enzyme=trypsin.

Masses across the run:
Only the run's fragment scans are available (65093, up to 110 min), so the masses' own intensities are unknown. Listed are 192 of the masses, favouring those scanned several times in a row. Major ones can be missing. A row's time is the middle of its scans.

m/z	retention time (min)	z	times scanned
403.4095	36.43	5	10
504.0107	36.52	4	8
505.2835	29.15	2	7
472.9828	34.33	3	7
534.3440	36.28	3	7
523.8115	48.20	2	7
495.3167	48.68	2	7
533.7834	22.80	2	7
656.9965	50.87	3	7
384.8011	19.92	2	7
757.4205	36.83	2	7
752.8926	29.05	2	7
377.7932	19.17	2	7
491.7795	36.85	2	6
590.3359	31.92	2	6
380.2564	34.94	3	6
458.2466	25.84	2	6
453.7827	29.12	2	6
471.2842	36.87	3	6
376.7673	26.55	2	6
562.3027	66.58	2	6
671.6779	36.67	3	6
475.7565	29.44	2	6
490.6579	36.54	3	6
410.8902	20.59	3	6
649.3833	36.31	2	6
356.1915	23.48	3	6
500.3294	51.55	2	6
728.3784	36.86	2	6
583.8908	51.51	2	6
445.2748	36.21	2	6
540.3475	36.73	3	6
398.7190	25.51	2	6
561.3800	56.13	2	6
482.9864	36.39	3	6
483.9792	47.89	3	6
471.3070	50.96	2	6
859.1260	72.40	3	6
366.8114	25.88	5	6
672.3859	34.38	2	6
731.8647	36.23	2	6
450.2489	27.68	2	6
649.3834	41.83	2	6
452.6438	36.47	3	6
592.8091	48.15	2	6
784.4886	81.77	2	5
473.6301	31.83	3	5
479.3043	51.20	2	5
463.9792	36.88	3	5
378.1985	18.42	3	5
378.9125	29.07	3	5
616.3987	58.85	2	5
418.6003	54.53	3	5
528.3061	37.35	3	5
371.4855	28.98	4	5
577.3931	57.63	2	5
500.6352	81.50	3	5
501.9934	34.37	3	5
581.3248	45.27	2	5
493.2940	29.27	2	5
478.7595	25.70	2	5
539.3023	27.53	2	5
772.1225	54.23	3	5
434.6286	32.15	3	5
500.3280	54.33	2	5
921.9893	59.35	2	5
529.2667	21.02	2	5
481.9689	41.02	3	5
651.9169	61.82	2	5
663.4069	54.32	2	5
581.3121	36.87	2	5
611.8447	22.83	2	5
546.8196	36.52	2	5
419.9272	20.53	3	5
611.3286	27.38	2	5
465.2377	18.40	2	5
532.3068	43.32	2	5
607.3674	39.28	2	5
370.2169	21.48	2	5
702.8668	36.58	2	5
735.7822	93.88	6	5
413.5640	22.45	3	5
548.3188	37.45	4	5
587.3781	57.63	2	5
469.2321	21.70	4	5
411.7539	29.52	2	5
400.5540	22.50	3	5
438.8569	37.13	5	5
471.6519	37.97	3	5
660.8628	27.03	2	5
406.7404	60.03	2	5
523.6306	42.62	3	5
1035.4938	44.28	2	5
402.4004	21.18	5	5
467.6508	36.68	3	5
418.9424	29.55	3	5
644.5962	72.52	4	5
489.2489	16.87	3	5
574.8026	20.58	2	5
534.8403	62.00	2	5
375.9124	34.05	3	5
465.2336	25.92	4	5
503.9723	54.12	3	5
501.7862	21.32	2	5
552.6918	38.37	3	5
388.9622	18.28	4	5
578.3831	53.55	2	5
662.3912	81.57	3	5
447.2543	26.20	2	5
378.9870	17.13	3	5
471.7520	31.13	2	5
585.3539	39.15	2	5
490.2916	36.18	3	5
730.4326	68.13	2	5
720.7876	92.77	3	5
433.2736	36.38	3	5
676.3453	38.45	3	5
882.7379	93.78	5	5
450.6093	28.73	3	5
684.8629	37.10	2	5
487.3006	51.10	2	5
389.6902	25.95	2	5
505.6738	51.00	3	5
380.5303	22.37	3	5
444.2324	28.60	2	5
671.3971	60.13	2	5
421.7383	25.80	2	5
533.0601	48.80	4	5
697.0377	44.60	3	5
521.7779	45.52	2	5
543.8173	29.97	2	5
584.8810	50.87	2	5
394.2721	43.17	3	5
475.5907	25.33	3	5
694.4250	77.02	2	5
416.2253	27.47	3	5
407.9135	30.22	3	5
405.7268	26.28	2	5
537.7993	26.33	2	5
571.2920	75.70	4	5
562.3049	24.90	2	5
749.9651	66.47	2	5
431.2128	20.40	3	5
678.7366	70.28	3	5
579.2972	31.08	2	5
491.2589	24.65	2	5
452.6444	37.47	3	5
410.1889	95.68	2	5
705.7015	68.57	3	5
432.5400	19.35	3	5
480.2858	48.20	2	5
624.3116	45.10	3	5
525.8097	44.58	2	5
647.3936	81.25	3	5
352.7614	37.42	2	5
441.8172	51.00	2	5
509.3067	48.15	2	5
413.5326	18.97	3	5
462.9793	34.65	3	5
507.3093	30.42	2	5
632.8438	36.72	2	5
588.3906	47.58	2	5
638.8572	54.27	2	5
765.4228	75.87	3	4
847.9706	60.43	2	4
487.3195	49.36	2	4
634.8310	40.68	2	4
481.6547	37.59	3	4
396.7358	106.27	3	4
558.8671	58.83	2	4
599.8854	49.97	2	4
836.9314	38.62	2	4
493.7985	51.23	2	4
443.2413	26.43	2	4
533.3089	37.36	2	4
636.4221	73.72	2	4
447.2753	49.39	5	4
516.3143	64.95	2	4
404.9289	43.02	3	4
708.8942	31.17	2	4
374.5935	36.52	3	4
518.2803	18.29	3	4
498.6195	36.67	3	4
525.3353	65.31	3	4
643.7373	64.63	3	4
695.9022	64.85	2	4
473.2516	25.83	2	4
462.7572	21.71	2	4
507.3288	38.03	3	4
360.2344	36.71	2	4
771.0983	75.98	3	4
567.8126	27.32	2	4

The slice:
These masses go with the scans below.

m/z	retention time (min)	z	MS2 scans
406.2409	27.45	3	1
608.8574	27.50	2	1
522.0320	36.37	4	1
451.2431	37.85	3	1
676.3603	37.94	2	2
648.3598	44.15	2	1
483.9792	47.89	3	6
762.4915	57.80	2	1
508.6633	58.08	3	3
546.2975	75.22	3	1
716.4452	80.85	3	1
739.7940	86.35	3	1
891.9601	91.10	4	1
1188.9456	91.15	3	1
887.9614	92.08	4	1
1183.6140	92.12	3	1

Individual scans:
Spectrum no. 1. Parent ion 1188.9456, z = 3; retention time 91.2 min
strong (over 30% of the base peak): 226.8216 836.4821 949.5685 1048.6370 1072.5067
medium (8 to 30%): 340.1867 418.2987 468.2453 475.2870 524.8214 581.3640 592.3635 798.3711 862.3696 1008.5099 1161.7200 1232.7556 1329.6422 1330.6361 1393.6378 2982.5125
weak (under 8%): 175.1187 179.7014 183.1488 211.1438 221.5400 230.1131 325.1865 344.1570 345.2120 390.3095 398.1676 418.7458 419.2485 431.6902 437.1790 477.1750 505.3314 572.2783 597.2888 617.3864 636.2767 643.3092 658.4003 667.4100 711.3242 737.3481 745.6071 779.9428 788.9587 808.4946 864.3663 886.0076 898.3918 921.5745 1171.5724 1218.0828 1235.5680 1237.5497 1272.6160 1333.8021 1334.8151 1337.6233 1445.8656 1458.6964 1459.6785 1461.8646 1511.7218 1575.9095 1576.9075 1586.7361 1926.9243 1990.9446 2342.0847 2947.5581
Match: [TMTpro]-LSSPFLVLATQNPLEQEGTYPLPEAQM[Oxidation]DR (very strong, 99%)
Peak assignments:
175.1187  y1 +R
437.1790  y3 +M[Oxidation]D
636.2767  y5 +AQ
862.3696  y7 +PE
431.6902  y7^2+
1072.5067  y9 +PL
1235.5680  y10 +Y
1393.6378  y12 +GT
418.2987  b1 +[TMTpro]-L
505.3314  b2 +S
592.3635  b3 +S
836.4821  b5 +PF
949.5685  b6 +L
1048.6370  b7 +V
1161.7200  b8 +L
1232.7556  b9 +A
1333.8021  b10 +T
1461.8646  b11 +Q
1575.9095  b12 +N
572.2783  y5-CH4SO
798.3711  y7-CH4SO
1008.5099  y9-CH4SO
1171.5724  y10-CH4SO
1272.6160  y11-CH4SO
1329.6422  y12-CH4SO
1586.7361  y14-CH4SO
921.5745  a6
183.1488  PL-CO internal
211.1438  PL internal
230.1131  TQ internal
325.1865  NPL internal
340.1867  PLE internal
344.1570  TQN internal
468.2453  PLEQ internal
597.2888  PLEQE internal
1330.6361  y12-CH4SO 13C
1334.8151  b10 13C
1576.9075  b12 13C

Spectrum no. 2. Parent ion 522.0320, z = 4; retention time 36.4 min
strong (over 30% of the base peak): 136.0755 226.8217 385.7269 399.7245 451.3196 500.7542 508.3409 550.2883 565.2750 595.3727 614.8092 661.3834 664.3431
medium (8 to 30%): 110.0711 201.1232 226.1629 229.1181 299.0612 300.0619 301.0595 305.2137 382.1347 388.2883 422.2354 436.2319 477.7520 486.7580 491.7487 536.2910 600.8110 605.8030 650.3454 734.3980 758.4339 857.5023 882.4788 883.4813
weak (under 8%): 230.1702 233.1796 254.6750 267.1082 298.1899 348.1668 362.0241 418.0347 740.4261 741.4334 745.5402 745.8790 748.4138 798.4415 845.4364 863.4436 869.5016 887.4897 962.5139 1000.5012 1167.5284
Match: VEGK[TMTpro]EDHEVYSGK[TMTpro] (very strong, 99%)
Peak assignments:
451.3196  y1 +K[TMTpro]
226.1629  y1^2+
508.3409  y2 +G
254.6750  y2^2+
595.3727  y3 +S
298.1899  y3^2+
758.4339  y4 +Y
857.5023  y5 +V
229.1181  b2 +VE
962.5139  b6
550.2883  b7^2+ +H
614.8092  b8^2+ +E
664.3431  b9^2+ +V
745.8790  b10^2+ +Y
740.4261  y4-H2O
605.8030  b8-H2O^2+
201.1232  a2
267.1082  HE internal
382.1347  EDH internal
734.3980  GK[TMTpro]ED internal
748.4138  EGK[TMTpro]E internal
110.0711  imm. H
136.0755  imm. Y
305.2137  cleaved tag

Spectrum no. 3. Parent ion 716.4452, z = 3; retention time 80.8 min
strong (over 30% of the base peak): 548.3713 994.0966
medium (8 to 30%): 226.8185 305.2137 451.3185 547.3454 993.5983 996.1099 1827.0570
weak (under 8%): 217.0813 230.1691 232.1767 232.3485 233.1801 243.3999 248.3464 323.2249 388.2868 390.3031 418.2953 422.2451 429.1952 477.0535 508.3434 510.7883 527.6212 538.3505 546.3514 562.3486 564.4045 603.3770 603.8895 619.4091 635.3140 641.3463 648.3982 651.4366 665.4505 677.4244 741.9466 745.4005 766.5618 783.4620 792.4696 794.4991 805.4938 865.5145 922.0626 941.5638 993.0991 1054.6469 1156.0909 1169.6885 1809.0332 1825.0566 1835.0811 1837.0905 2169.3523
Match: [TMTpro]-IQK[TMTpro]DLFETLK[TMTpro] (very strong, 99%)
Peak assignments:
451.3185  y1 +K[TMTpro]
564.4045  y2 +L
665.4505  y3 +T
794.4991  y4 +E
941.5638  y5 +F
1054.6469  y6 +L
1169.6885  y7 +D
865.5145  y9^2+ +QK[TMTpro]
418.2953  b1 +[TMTpro]-I
546.3514  b2 +Q
547.3454  b4^2+ +K[TMTpro]D
603.8895  b5^2+ +L
677.4244  b6^2+ +F
741.9466  b7^2+ +E
792.4696  b8^2+ +T
538.3505  b4-H2O^2+
783.4620  b8-H2O^2+
390.3031  a1
305.2137  cleaved tag

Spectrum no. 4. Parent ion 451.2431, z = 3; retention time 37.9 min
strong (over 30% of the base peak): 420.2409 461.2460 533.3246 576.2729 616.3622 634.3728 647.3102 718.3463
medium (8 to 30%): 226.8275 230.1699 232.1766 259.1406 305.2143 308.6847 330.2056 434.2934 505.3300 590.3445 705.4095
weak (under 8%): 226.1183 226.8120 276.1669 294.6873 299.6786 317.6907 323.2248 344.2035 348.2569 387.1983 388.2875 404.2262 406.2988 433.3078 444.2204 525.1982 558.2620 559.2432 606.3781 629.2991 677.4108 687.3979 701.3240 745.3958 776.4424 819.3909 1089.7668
Match: [TMTpro]-DLTAADGQTR (very strong, 99%)
Peak assignments:
276.1669  y2 +TR
404.2262  y3 +Q
461.2460  y4 +G
576.2729  y5 +D
647.3102  y6 +A
718.3463  y7 +A
819.3909  y8 +T
420.2409  b1 +[TMTpro]-D
533.3246  b2 +L
634.3728  b3 +T
705.4095  b4 +A
776.4424  b5 +A
259.1406  y2-NH3
387.1983  y3-NH3
444.2204  y4-NH3
558.2620  y5-H2O
559.2432  y5-NH3
629.2991  y6-H2O
701.3240  y7-NH3
616.3622  b3-H2O
687.3979  b4-H2O
505.3300  a2
606.3781  a3
677.4108  a4
305.2143  cleaved tag

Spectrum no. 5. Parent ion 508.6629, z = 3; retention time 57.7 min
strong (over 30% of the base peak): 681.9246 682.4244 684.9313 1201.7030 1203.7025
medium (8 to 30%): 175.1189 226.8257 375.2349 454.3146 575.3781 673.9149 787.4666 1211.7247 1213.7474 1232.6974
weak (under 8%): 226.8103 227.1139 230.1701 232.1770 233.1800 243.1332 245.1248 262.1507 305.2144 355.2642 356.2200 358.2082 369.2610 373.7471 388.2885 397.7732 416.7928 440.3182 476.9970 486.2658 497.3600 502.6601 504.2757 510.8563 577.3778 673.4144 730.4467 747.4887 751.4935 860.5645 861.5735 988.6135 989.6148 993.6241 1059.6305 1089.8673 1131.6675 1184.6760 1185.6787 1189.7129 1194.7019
Match: [TMTpro]-K[TMTpro]GIIELSR (very strong, 99%)
Peak assignments:
175.1189  y1 +R
262.1507  y2 +S
375.2349  y3 +L
504.2757  y4 +E
730.4467  y6 +II
787.4666  y7 +G
369.2610  b1^2+ +[TMTpro]-K[TMTpro]
397.7732  b2^2+ +G
454.3146  b3^2+ +I
510.8563  b4^2+ +I
575.3781  b5^2+ +E
245.1248  y2-NH3
358.2082  y3-NH3
486.2658  y4-H2O
502.6601  parent-H2O^3+
356.2200  IIE internal
305.2144  cleaved tag

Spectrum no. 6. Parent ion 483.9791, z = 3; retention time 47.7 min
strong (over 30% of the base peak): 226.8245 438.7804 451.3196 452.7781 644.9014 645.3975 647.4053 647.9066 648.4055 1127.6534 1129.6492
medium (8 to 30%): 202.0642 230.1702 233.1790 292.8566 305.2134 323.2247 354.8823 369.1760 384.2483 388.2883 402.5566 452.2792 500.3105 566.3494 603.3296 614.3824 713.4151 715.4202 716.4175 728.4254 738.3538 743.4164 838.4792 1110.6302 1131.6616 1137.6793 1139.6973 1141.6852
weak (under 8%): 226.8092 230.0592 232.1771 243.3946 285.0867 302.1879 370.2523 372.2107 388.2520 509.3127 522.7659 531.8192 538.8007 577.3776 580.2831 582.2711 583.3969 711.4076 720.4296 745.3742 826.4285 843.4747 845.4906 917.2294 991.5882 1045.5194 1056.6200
Match: none found

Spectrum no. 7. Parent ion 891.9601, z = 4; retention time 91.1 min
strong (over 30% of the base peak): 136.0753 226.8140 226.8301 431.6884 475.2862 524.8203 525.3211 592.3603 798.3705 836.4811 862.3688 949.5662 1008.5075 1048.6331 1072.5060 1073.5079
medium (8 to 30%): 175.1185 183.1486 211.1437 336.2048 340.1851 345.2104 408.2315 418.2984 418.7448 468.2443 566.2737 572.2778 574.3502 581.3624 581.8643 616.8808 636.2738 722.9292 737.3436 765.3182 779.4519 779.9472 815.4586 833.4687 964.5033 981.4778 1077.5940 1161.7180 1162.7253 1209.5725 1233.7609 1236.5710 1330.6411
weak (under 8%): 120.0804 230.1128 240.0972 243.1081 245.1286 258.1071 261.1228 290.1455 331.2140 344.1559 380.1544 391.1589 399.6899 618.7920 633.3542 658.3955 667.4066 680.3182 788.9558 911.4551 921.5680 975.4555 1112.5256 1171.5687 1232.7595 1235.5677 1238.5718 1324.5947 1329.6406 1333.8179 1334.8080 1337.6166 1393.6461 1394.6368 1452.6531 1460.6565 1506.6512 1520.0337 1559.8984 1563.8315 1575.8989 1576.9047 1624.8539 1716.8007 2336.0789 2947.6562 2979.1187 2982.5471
Same neutral mass as scan 1, in a different charge state and at about the same time. Shared peaks include scan 1's b12, y1, y5, y7, y7^2+, y9, y10 and y12.
Match: [TMTpro]-LSSPFLVLATQNPLEQEGTYPLPEAQM[Oxidation]DR (very strong, 99%)
Peak assignments:
175.1185  y1 +R
290.1455  y2 +D
636.2738  y5 +AQM[Oxidation]
765.3182  y6 +E
862.3688  y7 +P
431.6884  y7^2+
975.4555  y8 +L
1072.5060  y9 +P
1235.5677  y10 +Y
1393.6461  y12 +GT
418.2984  b1 +[TMTpro]-L
592.3603  b3 +SS
836.4811  b5 +PF
949.5662  b6 +L
1048.6331  b7 +V
1161.7180  b8 +L
1232.7595  b9 +A
1575.8989  b12 +TQN
572.2778  y5-CH4SO
798.3705  y7-CH4SO
399.6899  y7-CH4SO^2+
911.4551  y8-CH4SO
1008.5075  y9-CH4SO
1171.5687  y10-CH4SO
1329.6406  y12-CH4SO
574.3502  b3-H2O
2982.5471  b25-H2O
921.5680  a6
340.1851  PLE internal
344.1559  TQN internal
468.2443  PLEQ internal
120.0804  imm. F
136.0753  imm. Y
1073.5079  y9 13C
1162.7253  b8 13C
1233.7609  b9 13C
Likely co-fragmented peptide: [TMTpro]-AEQISMIFQDPMTSLNPYMR (3+), giving y4 566.2737, b3 633.3542, y5 680.3182, b5 833.4687, b6 964.5033, y8 981.4778, b7 1077.5940, y9 1112.5256, y10 1209.5725, y11 1324.5947, y12 1452.6531

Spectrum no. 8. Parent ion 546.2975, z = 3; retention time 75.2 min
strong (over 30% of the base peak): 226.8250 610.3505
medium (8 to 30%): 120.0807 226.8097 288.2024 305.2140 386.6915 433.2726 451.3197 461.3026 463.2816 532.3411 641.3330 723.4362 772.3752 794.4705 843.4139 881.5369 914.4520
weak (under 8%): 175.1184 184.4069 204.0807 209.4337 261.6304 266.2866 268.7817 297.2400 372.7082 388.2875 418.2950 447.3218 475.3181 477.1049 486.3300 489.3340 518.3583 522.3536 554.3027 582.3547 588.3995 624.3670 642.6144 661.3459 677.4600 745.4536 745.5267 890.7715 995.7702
Match: [TMTpro]-SAFLAAMSHEIR (very strong, 99%)
Peak assignments:
175.1184  y1 +R
288.2024  y2 +I
554.3027  y4 +HE
641.3330  y5 +S
772.3752  y6 +M
386.6915  y6^2+
843.4139  y7 +A
914.4520  y8 +A
463.2816  b2 +[TMTpro]-SA
610.3505  b3 +F
723.4362  b4 +L
794.4705  b5 +A
582.3547  a3
120.0807  imm. F
305.2140  cleaved tag

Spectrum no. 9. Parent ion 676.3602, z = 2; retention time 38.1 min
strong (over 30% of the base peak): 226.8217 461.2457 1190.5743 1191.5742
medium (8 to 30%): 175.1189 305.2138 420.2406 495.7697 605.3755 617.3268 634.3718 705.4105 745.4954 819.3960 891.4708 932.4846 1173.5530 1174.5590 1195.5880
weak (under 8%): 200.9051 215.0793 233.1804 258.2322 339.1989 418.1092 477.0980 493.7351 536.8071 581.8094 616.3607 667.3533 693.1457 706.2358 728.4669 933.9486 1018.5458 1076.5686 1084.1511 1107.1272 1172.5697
Same neutral mass as scan 4, at another charge and at about the same time. The peaks in common include that scan's b1, b3, b4, y4 and y8.
Match: [TMTpro]-DLTAADGQTR (very strong, 99%)
Peak assignments:
175.1189  y1 +R
461.2457  y4 +GQT
819.3960  y8
932.4846  y9 +L
420.2406  b1 +[TMTpro]-D
634.3718  b3 +LT
705.4105  b4 +A
891.4708  b6 +AD
616.3607  b3-H2O
667.3533  parent-H2O^2+
305.2138  cleaved tag

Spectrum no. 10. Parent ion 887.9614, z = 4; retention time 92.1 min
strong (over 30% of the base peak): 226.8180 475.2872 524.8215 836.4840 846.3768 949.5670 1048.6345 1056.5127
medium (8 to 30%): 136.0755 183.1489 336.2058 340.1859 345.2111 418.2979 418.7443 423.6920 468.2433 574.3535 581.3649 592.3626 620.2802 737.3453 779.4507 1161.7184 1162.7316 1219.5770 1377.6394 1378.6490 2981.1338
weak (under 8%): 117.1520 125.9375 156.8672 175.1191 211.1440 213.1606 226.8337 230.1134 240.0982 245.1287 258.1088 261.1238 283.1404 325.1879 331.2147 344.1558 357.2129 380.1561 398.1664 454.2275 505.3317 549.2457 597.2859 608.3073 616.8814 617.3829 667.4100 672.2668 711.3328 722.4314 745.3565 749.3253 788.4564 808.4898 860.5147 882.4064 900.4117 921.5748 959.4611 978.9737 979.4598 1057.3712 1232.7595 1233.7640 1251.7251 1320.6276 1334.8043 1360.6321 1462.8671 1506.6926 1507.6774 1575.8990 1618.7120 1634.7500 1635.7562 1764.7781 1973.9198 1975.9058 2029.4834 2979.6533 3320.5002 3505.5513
Against scan 7, this peptide measures about 15.99 Da lighter. Recurring here: that scan's b3, b5, b6, b7, b8, b9, b12 and y1. Shifted by that mass, divided by the ion's charge: scan 7's y5 to 620.2802, y6 to 749.3253, y7 to 846.3768, y7^2+ to 423.6920, y8 to 959.4611.
Match: [TMTpro]-LSSPFLVLATQNPLEQEGTYPLPEAQMDR (very strong, 99%)
Peak assignments:
175.1191  y1 +R
549.2457  y4 +QMD
620.2802  y5 +A
749.3253  y6 +E
846.3768  y7 +P
423.6920  y7^2+
959.4611  y8 +L
1056.5127  y9 +P
1219.5770  y10 +Y
1320.6276  y11 +T
1377.6394  y12 +G
1506.6926  y13 +E
1634.7500  y14 +Q
882.4064  y15^2+ +E
1973.9198  y17 +PL
418.2979  b1 +[TMTpro]-L
505.3317  b2 +S
592.3626  b3 +S
836.4840  b5 +PF
949.5670  b6 +L
1048.6345  b7 +V
1161.7184  b8 +L
1232.7595  b9 +A
1575.8990  b12 +TQN
574.3535  b3-H2O
808.4898  a5
921.5748  a6
183.1489  PL-CO internal
211.1440  PL internal
213.1606  LV internal
230.1134  TQ internal
240.0982  EQ-H2O internal
245.1287  PF internal
258.1088  EQ internal
261.1238  YP internal
325.1879  NPL internal
340.1859  PLE internal
344.1558  TQN internal
454.2275  NPLE internal
468.2433  PLEQ internal
597.2859  PLEQE internal
672.2668  PEAQMD internal
136.0755  imm. Y
1162.7316  b8 13C
1233.7640  b9 13C
1378.6490  y12 13C

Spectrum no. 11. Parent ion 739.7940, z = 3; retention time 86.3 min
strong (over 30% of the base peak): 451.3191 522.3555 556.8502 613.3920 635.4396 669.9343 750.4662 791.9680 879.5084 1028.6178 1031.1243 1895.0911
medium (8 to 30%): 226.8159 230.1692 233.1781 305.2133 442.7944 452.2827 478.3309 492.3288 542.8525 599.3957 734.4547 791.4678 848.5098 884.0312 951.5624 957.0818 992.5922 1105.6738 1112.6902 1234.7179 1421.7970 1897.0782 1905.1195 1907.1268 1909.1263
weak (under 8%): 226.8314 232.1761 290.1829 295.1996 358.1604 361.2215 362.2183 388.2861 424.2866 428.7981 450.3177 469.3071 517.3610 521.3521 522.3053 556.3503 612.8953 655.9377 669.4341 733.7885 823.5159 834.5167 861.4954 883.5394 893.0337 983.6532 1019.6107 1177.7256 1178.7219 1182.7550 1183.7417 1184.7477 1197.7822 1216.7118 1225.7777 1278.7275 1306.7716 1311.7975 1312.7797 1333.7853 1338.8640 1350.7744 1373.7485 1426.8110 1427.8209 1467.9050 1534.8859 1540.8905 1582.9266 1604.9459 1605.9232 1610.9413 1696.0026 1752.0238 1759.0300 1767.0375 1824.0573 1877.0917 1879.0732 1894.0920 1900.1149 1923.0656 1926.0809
Match: [TMTpro]-FK[TMTpro]VELIEDLAK[TMTpro] (very strong, 99%)
Peak assignments:
451.3191  y1 +K[TMTpro]
522.3555  y2 +A
635.4396  y3 +L
750.4662  y4 +D
879.5084  y5 +E
992.5922  y6 +I
1105.6738  y7 +L
1234.7179  y8 +E
1333.7853  y9 +V
883.5394  y10^2+ +K[TMTpro]
452.2827  b1 +[TMTpro]-F
442.7944  b2^2+ +K[TMTpro]
983.6532  b3 +V
492.3288  b3^2+
1112.6902  b4 +E
556.8502  b4^2+
1225.7777  b5 +L
613.3920  b5^2+
1338.8640  b6 +I
669.9343  b6^2+
1467.9050  b7 +E
734.4547  b7^2+
1582.9266  b8 +D
791.9680  b8^2+
1696.0026  b9 +L
848.5098  b9^2+
1767.0375  b10 +A
884.0312  b10^2+
861.4954  y5-H2O
1216.7118  y8-H2O
424.2866  a1
1197.7822  a5
733.7885  parent-H2O^3+
358.1604  IED internal
305.2133  cleaved tag

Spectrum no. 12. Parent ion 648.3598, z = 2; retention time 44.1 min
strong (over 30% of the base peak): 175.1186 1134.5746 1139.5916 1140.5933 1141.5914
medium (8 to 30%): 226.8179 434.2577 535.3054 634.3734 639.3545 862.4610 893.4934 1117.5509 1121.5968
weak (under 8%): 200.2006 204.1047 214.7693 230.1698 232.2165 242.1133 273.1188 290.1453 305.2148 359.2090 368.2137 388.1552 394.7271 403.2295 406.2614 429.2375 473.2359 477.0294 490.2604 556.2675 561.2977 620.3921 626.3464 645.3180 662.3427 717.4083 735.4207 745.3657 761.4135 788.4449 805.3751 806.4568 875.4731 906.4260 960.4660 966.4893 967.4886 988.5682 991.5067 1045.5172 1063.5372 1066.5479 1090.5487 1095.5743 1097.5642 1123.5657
Match: [TMTpro]-ETVTASIDR (very strong, 99%)
Peak assignments:
175.1186  y1 +R
290.1453  y2 +D
403.2295  y3 +I
490.2604  y4 +S
561.2977  y5 +A
662.3427  y6 +T
761.4135  y7 +V
862.4610  y8 +T
434.2577  b1 +[TMTpro]-E
535.3054  b2 +T
634.3734  b3 +V
735.4207  b4 +T
806.4568  b5 +A
893.4934  b6 +S
1121.5968  b8 +ID
273.1188  y2-NH3
473.2359  y4-NH3
645.3180  y6-NH3
717.4083  b4-H2O
788.4449  b5-H2O
875.4731  b6-H2O
988.5682  b7-H2O
406.2614  a1
639.3545  parent-H2O^2+
305.2148  cleaved tag

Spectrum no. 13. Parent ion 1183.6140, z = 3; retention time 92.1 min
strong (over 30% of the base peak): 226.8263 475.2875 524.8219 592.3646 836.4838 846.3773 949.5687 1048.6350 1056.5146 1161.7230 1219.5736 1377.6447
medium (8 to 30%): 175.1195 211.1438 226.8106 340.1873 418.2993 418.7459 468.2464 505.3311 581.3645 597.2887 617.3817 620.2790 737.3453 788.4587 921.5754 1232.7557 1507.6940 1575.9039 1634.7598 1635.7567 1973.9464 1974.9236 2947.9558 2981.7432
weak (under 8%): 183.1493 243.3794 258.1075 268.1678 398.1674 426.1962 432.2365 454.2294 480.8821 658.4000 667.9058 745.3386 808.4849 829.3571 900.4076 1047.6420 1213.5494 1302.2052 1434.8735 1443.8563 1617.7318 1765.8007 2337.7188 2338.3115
Same neutral mass as scan 10, in a different charge state and at about the same time. The peaks in common include that scan's y1, y5, y7, y9, y10, y12, y14 and y17.
Match: [TMTpro]-LSSPFLVLATQNPLEQEGTYPLPEAQMDR (very strong, 99%)
Peak assignments:
175.1195  y1 +R
620.2790  y5
846.3773  y7 +PE
1056.5146  y9 +PL
1219.5736  y10 +Y
1377.6447  y12 +GT
1634.7598  y14 +QE
1973.9464  y17 +PLE
418.2993  b1 +[TMTpro]-L
505.3311  b2 +S
592.3646  b3 +S
836.4838  b5 +PF
949.5687  b6 +L
1048.6350  b7 +V
1161.7230  b8 +L
1232.7557  b9 +A
1575.9039  b12 +TQN
829.3571  y7-NH3
745.3386  y13-NH3^2+
1617.7318  y14-NH3
1443.8563  b11-H2O
808.4849  a5
921.5754  a6
183.1493  PL-CO internal
211.1438  PL internal
258.1075  EQ internal
340.1873  PLE internal
426.1962  PEAQ internal
454.2294  NPLE internal
468.2464  PLEQ internal
597.2887  PLEQE internal
1635.7567  y14 13C

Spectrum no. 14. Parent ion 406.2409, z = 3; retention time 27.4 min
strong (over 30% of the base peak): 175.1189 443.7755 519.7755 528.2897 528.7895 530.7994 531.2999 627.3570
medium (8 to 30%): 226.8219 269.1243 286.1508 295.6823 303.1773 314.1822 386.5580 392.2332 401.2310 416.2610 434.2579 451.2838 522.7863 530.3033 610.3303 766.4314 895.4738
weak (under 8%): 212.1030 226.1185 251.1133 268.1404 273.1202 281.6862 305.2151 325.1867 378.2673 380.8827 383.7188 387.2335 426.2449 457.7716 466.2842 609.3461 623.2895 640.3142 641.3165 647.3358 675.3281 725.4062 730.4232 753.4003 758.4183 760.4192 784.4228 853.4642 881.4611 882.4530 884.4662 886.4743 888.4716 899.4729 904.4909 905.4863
Match: [TMTpro]-ERPNIQR (very strong, 99%)
Peak assignments:
175.1189  y1 +R
303.1773  y2 +Q
416.2610  y3 +I
530.3033  y4 +N
627.3570  y5 +P
314.1822  y5^2+
392.2332  y6^2+ +R
434.2579  b1 +[TMTpro]-E
295.6823  b2^2+ +R
401.2310  b4^2+ +PN
457.7716  b5^2+ +I
286.1508  y2-NH3
610.3303  y5-NH3
766.4314  y6-NH3
383.7188  y6-NH3^2+
784.4228  b4-NH3
325.1867  PNI internal
305.2151  cleaved tag

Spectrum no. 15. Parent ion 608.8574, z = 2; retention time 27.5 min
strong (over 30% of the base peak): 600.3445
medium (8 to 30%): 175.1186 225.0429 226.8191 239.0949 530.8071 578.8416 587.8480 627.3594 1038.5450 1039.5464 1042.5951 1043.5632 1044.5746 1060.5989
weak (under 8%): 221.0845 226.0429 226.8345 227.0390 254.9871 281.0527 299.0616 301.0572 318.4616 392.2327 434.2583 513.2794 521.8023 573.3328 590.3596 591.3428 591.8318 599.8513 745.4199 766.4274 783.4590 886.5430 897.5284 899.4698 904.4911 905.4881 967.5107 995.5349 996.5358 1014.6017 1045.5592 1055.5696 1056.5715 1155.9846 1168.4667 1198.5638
Match: [TMTpro]-ERPNIQR (very weak, 35%) or something unlisted (moderate, 65%)
Peak assignments:
175.1186  y1 +R
627.3594  y5
783.4590  y6 +R
392.2327  y6^2+
434.2583  b1 +[TMTpro]-E
590.3596  b2 +R
1042.5951  b6
521.8023  b6^2+
513.2794  y4-NH3
766.4274  y6-NH3
573.3328  b2-NH3
1014.6017  a6
599.8513  parent-H2O^2+
600.3445  parent-NH3^2+

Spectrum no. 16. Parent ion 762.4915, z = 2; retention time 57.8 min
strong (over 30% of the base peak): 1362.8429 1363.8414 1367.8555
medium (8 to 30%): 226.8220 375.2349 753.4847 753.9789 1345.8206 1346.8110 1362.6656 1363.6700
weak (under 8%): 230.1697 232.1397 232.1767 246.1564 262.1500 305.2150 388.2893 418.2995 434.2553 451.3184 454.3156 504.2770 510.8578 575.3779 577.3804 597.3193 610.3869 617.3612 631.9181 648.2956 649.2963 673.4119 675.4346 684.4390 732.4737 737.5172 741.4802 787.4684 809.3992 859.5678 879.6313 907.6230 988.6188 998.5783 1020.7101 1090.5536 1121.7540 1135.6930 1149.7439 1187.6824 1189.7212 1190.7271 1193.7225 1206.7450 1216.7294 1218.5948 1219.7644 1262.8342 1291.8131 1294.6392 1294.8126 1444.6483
The same neutral mass as scan 5, at another charge and at about the same time. Shared peaks include that scan's b4^2+, b5^2+, y2, y3, y4 and y7.
Match: [TMTpro]-K[TMTpro]GIIELSR (very strong, 99%)
Peak assignments:
262.1500  y2 +SR
375.2349  y3 +L
504.2770  y4 +E
617.3612  y5 +I
787.4684  y7 +GI
737.5172  b1 +[TMTpro]-K[TMTpro]
907.6230  b3 +GI
1020.7101  b4 +I
510.8578  b4^2+
1149.7439  b5 +E
575.3779  b5^2+
1262.8342  b6 +L
631.9181  b6^2+
675.4346  b7^2+ +S
879.6313  a3
1121.7540  a5
753.4847  parent-H2O^2+
753.9789  parent-NH3^2+
305.2150  cleaved tag

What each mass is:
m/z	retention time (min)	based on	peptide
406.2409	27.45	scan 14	[TMTpro]-ERPNIQR
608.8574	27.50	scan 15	[TMTpro]-ERPNIQR (only a guess)
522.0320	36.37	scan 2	VEGK[TMTpro]EDHEVYSGK[TMTpro]
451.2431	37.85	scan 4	[TMTpro]-DLTAADGQTR
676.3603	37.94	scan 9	[TMTpro]-DLTAADGQTR
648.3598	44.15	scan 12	[TMTpro]-ETVTASIDR
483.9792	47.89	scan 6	unknown
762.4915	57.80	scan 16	[TMTpro]-K[TMTpro]GIIELSR
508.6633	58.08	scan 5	[TMTpro]-K[TMTpro]GIIELSR
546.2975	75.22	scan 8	[TMTpro]-SAFLAAMSHEIR
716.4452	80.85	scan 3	[TMTpro]-IQK[TMTpro]DLFETLK[TMTpro]
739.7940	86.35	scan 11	[TMTpro]-FK[TMTpro]VELIEDLAK[TMTpro]
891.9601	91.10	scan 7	[TMTpro]-LSSPFLVLATQNPLEQEGTYPLPEAQM[Oxidation]DR
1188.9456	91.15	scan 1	[TMTpro]-LSSPFLVLATQNPLEQEGTYPLPEAQM[Oxidation]DR
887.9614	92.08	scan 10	[TMTpro]-LSSPFLVLATQNPLEQEGTYPLPEAQMDR
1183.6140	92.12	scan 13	[TMTpro]-LSSPFLVLATQNPLEQEGTYPLPEAQMDR